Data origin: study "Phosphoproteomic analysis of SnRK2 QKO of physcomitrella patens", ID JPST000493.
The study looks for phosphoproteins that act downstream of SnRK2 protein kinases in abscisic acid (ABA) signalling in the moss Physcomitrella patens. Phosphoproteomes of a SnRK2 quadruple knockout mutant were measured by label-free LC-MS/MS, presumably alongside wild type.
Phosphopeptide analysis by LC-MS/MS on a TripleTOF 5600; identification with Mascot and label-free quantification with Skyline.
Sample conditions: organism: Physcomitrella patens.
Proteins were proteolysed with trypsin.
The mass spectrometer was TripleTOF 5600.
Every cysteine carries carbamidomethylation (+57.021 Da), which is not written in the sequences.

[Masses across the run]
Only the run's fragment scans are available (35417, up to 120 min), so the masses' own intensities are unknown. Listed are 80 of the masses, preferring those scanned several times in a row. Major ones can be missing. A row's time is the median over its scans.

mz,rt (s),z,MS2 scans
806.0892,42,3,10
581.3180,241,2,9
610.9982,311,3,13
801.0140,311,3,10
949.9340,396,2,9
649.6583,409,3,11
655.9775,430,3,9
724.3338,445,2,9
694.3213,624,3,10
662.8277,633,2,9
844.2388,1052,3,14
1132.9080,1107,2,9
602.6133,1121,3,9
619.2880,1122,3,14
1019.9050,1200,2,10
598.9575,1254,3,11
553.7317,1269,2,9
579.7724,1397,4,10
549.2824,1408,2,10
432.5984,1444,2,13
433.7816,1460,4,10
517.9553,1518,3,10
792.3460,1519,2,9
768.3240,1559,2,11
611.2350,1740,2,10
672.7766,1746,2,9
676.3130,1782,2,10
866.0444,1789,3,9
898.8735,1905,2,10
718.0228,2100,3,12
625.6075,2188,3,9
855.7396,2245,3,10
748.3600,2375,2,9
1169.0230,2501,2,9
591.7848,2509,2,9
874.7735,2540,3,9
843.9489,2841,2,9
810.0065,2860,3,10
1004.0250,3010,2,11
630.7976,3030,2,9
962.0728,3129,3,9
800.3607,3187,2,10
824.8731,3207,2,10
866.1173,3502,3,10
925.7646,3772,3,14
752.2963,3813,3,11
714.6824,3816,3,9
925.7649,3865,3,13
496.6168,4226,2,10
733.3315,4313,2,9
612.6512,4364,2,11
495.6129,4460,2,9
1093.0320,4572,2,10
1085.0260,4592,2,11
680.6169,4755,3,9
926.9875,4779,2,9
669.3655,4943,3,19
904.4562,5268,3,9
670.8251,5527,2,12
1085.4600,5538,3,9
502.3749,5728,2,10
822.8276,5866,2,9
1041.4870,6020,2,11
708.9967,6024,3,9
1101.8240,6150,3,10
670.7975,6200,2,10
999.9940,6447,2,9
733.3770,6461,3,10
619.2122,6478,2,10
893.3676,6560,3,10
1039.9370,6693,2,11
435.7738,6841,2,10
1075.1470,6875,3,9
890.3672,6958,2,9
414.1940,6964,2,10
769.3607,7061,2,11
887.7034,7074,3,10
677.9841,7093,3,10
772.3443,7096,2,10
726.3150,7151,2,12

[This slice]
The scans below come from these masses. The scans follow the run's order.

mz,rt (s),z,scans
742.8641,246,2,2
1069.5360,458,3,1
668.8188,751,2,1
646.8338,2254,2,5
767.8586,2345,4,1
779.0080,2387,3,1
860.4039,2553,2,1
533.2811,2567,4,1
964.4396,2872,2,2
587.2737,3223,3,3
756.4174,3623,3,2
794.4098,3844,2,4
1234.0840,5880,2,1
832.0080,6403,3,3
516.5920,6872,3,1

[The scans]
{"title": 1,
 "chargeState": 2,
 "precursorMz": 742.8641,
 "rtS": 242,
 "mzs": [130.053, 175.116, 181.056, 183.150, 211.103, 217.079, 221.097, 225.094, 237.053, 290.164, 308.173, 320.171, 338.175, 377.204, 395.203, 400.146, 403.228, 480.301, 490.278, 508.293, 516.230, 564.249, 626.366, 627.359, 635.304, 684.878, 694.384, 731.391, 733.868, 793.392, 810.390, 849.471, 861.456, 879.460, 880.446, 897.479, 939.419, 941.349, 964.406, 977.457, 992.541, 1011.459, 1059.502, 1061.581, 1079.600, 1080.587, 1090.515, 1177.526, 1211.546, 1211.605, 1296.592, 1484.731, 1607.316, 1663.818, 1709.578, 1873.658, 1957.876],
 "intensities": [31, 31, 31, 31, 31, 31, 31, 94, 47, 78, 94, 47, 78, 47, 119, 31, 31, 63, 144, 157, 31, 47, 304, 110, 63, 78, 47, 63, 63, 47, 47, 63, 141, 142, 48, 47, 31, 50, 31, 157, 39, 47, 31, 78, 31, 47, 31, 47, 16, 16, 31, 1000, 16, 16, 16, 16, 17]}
Fragment ions:
y1 175.116
y6 626.366
y9 977.457
y10 1090.515
b3 308.173
b4 395.203
b5 508.293
y9-H3PO4 879.460
y10-H3PO4 992.541
y11-H3PO4 1079.600
y12-H2O 1296.592
b3-H2O 290.164
b5-H2O 490.278
p-H2O++ 733.868
p 1484.731
Putative peptide: GIHSLPSS[Phospho]PPLGSR (75%); GIHSLPS[Phospho]SPPLGSR (15%)

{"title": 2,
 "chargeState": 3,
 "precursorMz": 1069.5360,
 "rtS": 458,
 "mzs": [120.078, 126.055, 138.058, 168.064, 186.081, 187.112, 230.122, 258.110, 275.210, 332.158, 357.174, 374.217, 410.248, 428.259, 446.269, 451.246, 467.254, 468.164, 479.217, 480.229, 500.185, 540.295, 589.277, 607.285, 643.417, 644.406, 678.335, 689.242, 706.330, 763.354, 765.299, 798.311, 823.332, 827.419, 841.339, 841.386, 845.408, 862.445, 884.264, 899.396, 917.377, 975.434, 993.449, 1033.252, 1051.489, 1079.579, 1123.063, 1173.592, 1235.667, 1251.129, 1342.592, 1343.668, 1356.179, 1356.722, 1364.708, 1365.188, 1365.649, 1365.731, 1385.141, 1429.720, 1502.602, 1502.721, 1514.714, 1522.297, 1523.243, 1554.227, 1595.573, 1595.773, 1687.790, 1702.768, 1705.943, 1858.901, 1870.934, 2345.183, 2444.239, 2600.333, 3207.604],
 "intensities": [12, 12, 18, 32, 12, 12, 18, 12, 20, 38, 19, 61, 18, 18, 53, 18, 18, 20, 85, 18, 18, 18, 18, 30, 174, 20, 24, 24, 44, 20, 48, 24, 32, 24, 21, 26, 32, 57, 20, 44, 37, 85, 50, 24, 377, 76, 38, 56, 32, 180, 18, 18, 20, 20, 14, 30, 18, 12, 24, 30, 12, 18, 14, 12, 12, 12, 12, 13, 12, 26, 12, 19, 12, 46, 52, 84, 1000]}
Fragment ions:
y2 275.210
y6 643.417
y10 1079.579
y10++ 540.295
y12 1235.667
y22 2345.183
y23 2444.239
y24++ 1251.129
y25 2600.333
y26++ 1364.708
y29++ 1522.297
b4 479.217
b5 607.285
b7 763.354
b8 862.445
y26-NH3++ 1356.179
b3-H2O 332.158
b8-NH3 845.408
b11-H2O 1173.592
Putative peptide: YSVEQVGVTVEFYGGELNGVSFSDPATVKK (90%)

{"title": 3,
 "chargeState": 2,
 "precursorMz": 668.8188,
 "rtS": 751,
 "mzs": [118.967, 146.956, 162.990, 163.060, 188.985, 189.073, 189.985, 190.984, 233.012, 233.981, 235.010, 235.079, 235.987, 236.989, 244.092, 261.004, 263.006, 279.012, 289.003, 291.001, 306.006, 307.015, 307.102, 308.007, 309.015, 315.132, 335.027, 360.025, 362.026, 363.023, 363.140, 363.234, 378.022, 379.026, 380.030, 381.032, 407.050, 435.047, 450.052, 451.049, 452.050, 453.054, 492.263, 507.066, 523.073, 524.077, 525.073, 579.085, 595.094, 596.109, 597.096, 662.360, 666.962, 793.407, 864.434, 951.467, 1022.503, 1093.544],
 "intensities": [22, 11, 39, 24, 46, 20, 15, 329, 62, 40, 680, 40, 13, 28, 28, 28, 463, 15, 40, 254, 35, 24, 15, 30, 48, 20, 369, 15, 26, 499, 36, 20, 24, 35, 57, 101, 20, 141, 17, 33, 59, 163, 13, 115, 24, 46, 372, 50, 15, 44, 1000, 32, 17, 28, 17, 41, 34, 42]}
Fragment ions:
y4 492.263
y6 662.360
y7 793.407
y8 864.434
y9 951.467
y10 1022.503
y11 1093.544
b2 244.092
b3 315.132
Putative peptide: DQAASAMGIYGPR (90%)

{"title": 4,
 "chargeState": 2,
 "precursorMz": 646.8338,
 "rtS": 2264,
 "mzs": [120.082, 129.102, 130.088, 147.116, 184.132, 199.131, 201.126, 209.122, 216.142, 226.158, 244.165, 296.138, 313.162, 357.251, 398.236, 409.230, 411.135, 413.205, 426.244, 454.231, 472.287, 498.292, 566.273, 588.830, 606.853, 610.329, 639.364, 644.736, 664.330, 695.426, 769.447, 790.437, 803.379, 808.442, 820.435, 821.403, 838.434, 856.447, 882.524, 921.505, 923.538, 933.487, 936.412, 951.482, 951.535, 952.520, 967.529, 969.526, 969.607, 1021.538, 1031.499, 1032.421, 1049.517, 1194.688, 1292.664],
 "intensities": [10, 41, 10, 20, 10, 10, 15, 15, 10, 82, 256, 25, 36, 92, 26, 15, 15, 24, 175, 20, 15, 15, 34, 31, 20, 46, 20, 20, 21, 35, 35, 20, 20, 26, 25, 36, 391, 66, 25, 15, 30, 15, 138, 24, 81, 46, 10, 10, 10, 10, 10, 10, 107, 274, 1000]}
Fragment ions:
y2 244.165
y3 357.251
y7 769.447
y8 882.524
b3 411.135
b7 821.403
b8 936.412
b9 1049.517
y1-H2O 129.102
y1-NH3 130.088
y9-NH3 952.520
b3-H3PO4 313.162
b4-H3PO4 426.244
b6-H3PO4 610.329
b7-H2O 803.379
b8-H3PO4 838.434
b9-H3PO4 951.535
b9-H2O 1031.499
p 1292.664
internal PSLD 413.205
Putative peptide: RS[Phospho]SLPSLDLPK (99%)

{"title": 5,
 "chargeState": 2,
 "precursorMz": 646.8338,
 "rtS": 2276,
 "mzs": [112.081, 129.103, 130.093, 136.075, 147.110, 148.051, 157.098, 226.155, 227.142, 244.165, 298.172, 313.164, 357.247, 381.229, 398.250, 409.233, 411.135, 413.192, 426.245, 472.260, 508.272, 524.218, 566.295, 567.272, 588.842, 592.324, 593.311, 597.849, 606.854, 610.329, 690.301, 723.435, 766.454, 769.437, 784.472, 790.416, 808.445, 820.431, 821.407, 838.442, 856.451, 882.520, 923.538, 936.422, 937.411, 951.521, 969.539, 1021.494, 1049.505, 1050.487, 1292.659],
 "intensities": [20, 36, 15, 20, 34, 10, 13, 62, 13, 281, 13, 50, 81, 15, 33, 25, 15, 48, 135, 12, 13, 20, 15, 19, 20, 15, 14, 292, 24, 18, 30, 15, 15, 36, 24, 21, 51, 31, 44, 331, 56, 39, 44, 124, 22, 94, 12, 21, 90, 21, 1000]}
The same precursor as scan 4 and at about the same time. The peaks in common include scan 4's b3, b8, b9, y2, y3, y7 and y8.
Fragment ions:
y1 147.110
y2 244.165
y3 357.247
y7 769.437
y8 882.520
y9 969.539
b3 411.135
b4 524.218
b8 936.422
b9 1049.505
y1-H2O 129.103
y2-H2O 226.155
y2-NH3 227.142
b3-H3PO4 313.164
b4-H3PO4 426.245
b6-H3PO4 610.329
b6-H2O 690.301
b8-H3PO4 838.442
b9-H3PO4 951.521
a9 1021.494
p-H3PO4++ 597.849
p 1292.659
internal SLP 298.172
Putative peptide: RS[Phospho]SLPSLDLPK (95%)

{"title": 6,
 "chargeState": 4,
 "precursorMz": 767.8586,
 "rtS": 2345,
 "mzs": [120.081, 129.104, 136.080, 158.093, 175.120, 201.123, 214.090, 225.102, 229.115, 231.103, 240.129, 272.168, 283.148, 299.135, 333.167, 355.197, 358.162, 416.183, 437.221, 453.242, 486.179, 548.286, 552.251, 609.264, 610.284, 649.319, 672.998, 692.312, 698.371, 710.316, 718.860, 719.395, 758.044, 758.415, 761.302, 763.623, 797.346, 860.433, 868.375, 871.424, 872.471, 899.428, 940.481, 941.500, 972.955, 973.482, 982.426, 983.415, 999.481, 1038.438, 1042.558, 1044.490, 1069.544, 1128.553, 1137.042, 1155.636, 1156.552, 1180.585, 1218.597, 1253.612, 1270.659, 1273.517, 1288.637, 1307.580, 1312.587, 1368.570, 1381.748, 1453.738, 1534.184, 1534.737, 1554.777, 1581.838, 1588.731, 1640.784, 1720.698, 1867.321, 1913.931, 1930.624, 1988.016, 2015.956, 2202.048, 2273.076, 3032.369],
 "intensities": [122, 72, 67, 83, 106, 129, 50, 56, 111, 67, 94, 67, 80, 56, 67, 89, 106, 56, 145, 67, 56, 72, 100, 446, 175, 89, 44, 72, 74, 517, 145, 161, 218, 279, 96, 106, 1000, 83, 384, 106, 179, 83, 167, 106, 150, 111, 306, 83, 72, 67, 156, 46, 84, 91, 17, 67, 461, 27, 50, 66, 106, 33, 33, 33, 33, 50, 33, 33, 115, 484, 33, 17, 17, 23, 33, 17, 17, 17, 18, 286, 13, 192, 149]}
Fragment ions:
y1 175.120
y3 437.221
y4 552.251
y5 609.264
y6 710.316
y7 797.346
y8 868.375
y9 982.426
y24++ 1307.580
b2 229.115
b3 358.162
b8 940.481
b10 1156.552
b11 1253.612
b17++ 972.955
b18 2015.956
b21+++ 758.044
y1-NH3 158.093
y6-H2O 692.312
b18-H2O++ 999.481
a2 201.123
a10 1128.553
imm(F) 120.081
Putative peptide: DLEPTRLDESPKTEEFGAANASTGDFDR (99%)

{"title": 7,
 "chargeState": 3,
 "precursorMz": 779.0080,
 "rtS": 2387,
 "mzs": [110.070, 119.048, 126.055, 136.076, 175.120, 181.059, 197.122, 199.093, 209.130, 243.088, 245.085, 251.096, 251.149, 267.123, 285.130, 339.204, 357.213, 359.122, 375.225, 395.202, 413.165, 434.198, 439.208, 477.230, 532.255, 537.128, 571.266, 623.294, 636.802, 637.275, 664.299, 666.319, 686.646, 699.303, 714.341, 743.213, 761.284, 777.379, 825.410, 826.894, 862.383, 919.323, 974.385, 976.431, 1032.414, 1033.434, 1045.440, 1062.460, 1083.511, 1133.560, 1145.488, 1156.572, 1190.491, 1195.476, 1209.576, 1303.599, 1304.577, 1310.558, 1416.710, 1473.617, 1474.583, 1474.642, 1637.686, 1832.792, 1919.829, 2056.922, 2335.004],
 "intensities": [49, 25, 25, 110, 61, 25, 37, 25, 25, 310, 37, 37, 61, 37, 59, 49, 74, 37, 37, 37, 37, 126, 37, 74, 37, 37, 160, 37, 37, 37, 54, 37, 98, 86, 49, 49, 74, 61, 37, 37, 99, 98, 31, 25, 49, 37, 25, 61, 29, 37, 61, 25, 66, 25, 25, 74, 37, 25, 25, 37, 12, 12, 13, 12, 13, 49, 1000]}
Fragment ions:
y1 175.120
y4 434.198
y5 571.266
y6 699.303
y7 862.383
y9 1062.460
y11 1303.599
y12 1416.710
y13++ 777.379
y17 2056.922
b7 919.323
b8 1032.414
b9 1145.488
b10++ 637.275
b12 1473.617
y8-NH3 974.385
y9-NH3 1045.440
p 2335.004
imm(H) 110.070
imm(Y) 136.076
Putative peptide: YDDECVHLLQAEYQHSGDR (99%)

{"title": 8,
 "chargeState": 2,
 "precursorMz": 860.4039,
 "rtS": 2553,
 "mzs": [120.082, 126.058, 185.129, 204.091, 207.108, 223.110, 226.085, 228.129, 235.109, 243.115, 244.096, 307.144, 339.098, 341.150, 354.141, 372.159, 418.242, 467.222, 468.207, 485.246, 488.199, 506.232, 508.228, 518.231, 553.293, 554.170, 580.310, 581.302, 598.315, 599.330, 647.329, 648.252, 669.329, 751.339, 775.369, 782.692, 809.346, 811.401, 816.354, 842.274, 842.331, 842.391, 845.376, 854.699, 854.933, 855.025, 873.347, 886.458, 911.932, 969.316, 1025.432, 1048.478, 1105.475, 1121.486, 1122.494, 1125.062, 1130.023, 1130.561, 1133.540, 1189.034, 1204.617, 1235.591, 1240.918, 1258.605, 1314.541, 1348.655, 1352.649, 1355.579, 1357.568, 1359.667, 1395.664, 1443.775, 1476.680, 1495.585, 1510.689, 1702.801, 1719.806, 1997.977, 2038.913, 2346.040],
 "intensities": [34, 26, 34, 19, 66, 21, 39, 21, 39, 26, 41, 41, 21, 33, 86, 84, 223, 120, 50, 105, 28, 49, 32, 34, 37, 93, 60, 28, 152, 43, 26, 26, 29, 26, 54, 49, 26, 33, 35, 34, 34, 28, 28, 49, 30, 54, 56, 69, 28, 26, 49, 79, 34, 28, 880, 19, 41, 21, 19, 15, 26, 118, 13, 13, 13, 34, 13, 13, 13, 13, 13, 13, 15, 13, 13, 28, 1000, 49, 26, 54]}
Fragment ions:
y2 307.144
y4 506.232
y8 1025.432
y9 1122.494
y10 1235.591
y11 1348.655
b2 244.096
b5 598.315
y9-NH3 1105.475
b2-H2O 226.085
b3-H2O 354.141
b4-H2O 467.222
b4-NH3 468.207
b5-H2O 580.310
b5-NH3 581.302
b12-H2O 1395.664
p 1719.806
imm(F) 120.082
Putative peptide: ENQLLPENFEQACK (99%)

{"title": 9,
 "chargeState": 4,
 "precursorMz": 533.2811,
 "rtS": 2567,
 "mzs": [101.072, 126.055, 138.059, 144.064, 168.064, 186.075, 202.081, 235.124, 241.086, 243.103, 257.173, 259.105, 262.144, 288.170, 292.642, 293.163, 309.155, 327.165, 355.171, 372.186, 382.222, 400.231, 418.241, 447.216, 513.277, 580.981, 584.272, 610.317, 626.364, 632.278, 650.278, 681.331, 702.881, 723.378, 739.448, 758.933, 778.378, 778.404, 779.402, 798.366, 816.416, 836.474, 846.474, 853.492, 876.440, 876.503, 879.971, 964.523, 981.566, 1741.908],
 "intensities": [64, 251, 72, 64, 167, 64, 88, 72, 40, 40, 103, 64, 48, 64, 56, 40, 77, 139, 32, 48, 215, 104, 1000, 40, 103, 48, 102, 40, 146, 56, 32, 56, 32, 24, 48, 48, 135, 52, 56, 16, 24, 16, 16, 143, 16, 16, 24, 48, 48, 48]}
Fragment ions:
y2 262.144
y4 447.216
y5 584.272
y5++ 292.642
y6 681.331
y7 778.378
y11++ 610.317
y16++ 879.971
b2 202.081
b3 259.105
b4 372.186
b17+++ 580.981
y16-NH3 1741.908
imm(Q) 101.072
Putative peptide: SNGIQNILALRGDPPHGQDK (99%)

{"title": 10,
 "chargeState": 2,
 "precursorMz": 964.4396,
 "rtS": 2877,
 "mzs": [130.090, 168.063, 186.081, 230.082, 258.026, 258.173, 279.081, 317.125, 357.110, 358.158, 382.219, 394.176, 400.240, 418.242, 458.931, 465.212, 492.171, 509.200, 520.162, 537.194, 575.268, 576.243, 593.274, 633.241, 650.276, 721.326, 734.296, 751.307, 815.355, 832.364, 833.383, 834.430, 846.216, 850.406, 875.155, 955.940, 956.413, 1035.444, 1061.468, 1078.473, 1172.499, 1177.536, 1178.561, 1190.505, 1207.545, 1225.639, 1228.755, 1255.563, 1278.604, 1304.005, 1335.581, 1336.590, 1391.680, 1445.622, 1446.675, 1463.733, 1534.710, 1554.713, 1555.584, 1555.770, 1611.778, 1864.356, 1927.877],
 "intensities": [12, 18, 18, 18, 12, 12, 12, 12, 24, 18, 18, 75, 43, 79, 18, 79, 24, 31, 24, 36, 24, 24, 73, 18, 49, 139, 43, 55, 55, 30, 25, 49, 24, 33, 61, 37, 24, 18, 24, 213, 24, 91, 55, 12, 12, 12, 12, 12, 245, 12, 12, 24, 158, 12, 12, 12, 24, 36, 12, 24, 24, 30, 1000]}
Fragment ions:
y3 394.176
y4 465.212
y5 593.274
y6 721.326
y7 834.430
y9 1078.473
y10 1177.536
y11 1278.604
y12 1391.680
y14 1611.778
b5 537.194
b6 650.276
b8 850.406
b11 1207.545
b12 1335.581
b14 1534.710
y5-H2O 575.268
y5-NH3 576.243
y9-NH3 1061.468
b4-NH3 357.110
b5-NH3 520.162
b6-NH3 633.241
b7-NH3 734.296
b8-NH3 833.383
b11-NH3 1190.505
a5 509.200
p-NH3++ 955.940
p 1927.877
Putative peptide: DNSGYLTVDELQQACSK (99%)

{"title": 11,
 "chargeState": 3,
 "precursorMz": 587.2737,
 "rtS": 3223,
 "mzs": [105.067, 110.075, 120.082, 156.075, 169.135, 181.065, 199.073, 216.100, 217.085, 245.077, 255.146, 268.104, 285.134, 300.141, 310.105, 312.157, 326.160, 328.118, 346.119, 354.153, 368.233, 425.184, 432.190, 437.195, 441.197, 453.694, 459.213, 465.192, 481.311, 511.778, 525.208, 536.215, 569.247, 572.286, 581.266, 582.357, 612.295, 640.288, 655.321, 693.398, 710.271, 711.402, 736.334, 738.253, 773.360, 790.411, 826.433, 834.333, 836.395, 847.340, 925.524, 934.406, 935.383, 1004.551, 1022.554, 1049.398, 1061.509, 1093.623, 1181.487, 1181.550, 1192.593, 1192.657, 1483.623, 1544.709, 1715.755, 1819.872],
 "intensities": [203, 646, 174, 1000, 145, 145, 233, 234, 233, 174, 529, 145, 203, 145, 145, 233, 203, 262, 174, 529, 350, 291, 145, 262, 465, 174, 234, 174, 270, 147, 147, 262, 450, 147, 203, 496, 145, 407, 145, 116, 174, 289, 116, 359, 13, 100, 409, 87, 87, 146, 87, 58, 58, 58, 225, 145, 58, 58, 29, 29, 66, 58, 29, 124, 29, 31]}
Fragment ions:
y1 156.075
y2 255.146
y3 368.233
y4 481.311
y5 582.357
y6 711.402
y7 826.433
y9 1022.554
y9++ 511.778
y13 1544.709
b2 216.100
b6 738.253
b9 1049.398
b9++ 525.208
y6-H2O 693.398
y9-H2O 1004.551
b2-NH3 199.073
b4-H3PO4 432.190
b5-H3PO4 569.247
b6-H3PO4 640.288
b8-H3PO4 836.395
p-H2O+++ 581.266
internal DE 245.077
internal FH 285.134
internal PVD 312.157
internal PVDE 441.197
imm(F) 120.082
Putative peptide: SQS[Phospho]FHAPVDETLIVH (95%)

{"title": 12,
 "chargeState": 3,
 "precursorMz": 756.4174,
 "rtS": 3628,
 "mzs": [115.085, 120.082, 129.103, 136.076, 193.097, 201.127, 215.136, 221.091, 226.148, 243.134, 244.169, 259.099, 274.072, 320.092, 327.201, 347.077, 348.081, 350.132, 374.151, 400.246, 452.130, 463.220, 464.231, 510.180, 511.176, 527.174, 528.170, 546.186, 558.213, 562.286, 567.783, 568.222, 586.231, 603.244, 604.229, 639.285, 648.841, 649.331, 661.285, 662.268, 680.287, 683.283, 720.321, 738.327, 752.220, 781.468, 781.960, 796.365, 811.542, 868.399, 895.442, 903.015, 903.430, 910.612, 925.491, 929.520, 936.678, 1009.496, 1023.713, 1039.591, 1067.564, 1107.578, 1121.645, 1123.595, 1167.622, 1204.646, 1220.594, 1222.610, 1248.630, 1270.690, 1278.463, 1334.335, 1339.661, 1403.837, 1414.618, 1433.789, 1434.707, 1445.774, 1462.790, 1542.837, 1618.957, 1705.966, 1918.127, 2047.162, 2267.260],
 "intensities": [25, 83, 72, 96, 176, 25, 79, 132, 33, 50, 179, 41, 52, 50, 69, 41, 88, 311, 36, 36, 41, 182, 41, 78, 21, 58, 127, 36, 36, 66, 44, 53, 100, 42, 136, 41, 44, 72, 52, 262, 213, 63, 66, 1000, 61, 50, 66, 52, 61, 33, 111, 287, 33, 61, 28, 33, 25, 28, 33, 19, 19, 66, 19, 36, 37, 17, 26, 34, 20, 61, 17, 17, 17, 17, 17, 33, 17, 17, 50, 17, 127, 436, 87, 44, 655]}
Fragment ions:
y2 244.169
y7 811.542
y8 910.612
y9 1023.713
y12 1403.837
y14++ 781.468
y15 1618.957
y16 1705.966
y17++ 903.015
y18 1918.127
y19 2047.162
b2 221.091
b3 350.132
b4 463.220
b5 562.286
b6 649.331
y1-H2O 129.103
a2 193.097
p 2267.260
imm(Y) 136.076
Putative peptide: GYELVSGGTENHLVLVNLKPK (99%)

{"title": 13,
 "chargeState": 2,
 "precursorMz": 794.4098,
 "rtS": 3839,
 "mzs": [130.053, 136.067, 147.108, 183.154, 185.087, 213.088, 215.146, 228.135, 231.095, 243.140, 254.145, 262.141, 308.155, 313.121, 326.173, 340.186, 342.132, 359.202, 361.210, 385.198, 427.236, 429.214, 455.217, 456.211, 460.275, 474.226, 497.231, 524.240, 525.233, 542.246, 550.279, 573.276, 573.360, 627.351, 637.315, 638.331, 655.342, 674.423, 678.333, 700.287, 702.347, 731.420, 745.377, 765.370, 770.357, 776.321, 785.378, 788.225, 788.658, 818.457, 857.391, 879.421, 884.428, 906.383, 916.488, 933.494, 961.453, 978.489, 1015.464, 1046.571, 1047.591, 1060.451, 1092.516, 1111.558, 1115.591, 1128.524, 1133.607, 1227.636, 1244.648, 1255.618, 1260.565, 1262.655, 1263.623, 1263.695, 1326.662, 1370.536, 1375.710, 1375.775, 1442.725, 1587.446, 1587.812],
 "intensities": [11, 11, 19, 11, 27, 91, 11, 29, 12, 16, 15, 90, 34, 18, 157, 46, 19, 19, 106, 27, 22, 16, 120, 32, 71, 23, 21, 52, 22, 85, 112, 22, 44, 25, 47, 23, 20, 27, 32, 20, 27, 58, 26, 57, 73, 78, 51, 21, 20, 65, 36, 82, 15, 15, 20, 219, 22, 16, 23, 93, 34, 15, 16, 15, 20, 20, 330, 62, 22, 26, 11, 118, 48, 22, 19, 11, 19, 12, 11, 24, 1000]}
Fragment ions:
y2 262.141
y3 361.210
y4 460.275
y5 573.360
y7 731.420
y8 818.457
y9 933.494
y10 1046.571
y11 1133.607
y12 1262.655
y13 1375.710
b2 213.088
b3 326.173
b4 455.217
b5 542.246
b6 655.342
b7 770.357
b8 857.391
b10 1015.464
b11 1128.524
b13 1326.662
y11-H2O 1115.591
y12-H2O 1244.648
b3-H2O 308.155
b5-H2O 524.240
b6-H2O 637.315
p 1587.812
internal PLE 340.186
Putative peptide: DPLESIDSGTLVVDK (99%)

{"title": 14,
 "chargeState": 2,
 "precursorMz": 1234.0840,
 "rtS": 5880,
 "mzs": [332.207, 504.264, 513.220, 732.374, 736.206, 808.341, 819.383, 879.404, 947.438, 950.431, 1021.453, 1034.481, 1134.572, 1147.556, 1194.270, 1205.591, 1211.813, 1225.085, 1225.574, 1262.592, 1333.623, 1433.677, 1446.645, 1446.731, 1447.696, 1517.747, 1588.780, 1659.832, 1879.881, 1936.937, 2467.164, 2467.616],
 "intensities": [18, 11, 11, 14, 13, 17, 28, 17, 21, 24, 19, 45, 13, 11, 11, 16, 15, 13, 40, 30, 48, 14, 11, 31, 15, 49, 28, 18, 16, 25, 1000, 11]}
Fragment ions:
y4 504.264
y7 819.383
y8 947.438
y9 1034.481
y10 1147.556
y11 1262.592
y12 1333.623
y13 1446.731
y14 1517.747
y15 1588.780
y16 1659.832
y18 1879.881
y19 1936.937
b9 808.341
b11 950.431
b12 1021.453
b14 1205.591
b16 1433.677
p-H2O++ 1225.085
p-NH3++ 1225.574
p 2467.164
Putative peptide: SAETAAGGYAAALADLSQSNNDLEK (99%)

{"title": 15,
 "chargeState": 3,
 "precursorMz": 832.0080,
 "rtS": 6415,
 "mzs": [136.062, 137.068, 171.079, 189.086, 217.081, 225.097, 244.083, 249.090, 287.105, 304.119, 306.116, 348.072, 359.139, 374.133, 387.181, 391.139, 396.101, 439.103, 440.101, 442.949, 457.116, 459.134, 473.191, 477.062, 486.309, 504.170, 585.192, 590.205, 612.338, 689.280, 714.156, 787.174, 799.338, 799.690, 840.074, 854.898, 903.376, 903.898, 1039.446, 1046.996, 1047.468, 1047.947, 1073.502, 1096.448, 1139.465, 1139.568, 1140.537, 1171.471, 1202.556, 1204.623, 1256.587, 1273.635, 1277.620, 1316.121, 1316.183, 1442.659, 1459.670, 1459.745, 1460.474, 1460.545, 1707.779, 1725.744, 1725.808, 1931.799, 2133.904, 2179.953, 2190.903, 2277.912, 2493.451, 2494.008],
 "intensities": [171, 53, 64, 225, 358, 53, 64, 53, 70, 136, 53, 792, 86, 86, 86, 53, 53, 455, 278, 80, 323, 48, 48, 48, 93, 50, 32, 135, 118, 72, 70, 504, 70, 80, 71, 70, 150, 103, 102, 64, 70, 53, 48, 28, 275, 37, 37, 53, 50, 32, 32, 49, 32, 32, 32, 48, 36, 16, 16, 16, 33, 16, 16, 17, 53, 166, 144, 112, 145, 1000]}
Fragment ions:
y4 486.309
y16++ 903.376
y20 2133.904
y21 2190.903
y22 2277.912
y22++ 1139.465
b2 217.081
b3 304.119
b7 590.205
b8 689.280
y6-H3PO4 612.338
y9-H2O 1039.446
y12-H3PO4 1273.635
y14-H3PO4 1459.670
y16-H3PO4 1707.779
y22-H3PO4 2179.953
a2 189.086
p-H3PO4+++ 799.338
p 2494.008
Putative peptide: SESGGGDVTM[Oxidation]GEAENEFAGS[Phospho]PNKK (90%)

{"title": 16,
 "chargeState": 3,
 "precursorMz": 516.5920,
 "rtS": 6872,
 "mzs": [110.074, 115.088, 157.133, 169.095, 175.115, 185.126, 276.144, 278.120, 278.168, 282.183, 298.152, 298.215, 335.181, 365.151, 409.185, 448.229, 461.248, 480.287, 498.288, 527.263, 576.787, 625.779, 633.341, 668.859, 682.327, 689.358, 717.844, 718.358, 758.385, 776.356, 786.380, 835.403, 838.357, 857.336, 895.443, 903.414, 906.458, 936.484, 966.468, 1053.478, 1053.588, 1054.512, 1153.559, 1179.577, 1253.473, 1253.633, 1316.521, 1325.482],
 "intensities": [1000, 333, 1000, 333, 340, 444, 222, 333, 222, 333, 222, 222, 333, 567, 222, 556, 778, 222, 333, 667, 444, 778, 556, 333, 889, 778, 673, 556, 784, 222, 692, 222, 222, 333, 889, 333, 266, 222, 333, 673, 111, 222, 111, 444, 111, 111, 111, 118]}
Fragment ions:
y4 461.248
y6 689.358
y11++ 625.779
y12++ 682.327
y13++ 717.844
b2 185.126
b3 298.215
y7-H3PO4 758.385
y7-H2O 838.357
y8-H3PO4 895.443
y8-H3PO4++ 448.229
y9-H3PO4 966.468
y10-H3PO4++ 527.263
y11-H3PO4++ 576.787
y12-H3PO4++ 633.341
y13-H3PO4++ 668.859
a2 157.133
Putative peptide: IAIVSAHS[Phospho]VETGQR (99%)

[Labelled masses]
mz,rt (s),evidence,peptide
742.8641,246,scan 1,GIHSLPSS[Phospho]PPLGSR (site uncertain)
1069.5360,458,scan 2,YSVEQVGVTVEFYGGELNGVSFSDPATVKK
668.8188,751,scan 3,DQAASAMGIYGPR
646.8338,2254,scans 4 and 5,RS[Phospho]SLPSLDLPK
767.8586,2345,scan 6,DLEPTRLDESPKTEEFGAANASTGDFDR
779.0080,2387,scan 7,YDDECVHLLQAEYQHSGDR
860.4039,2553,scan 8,ENQLLPENFEQACK
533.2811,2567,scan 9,SNGIQNILALRGDPPHGQDK
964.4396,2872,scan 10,DNSGYLTVDELQQACSK
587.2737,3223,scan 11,SQS[Phospho]FHAPVDETLIVH
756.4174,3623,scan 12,GYELVSGGTENHLVLVNLKPK
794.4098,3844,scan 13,DPLESIDSGTLVVDK
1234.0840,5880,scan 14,SAETAAGGYAAALADLSQSNNDLEK
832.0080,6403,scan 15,SESGGGDVTM[Oxidation]GEAENEFAGS[Phospho]PNKK
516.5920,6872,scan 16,IAIVSAHS[Phospho]VETGQR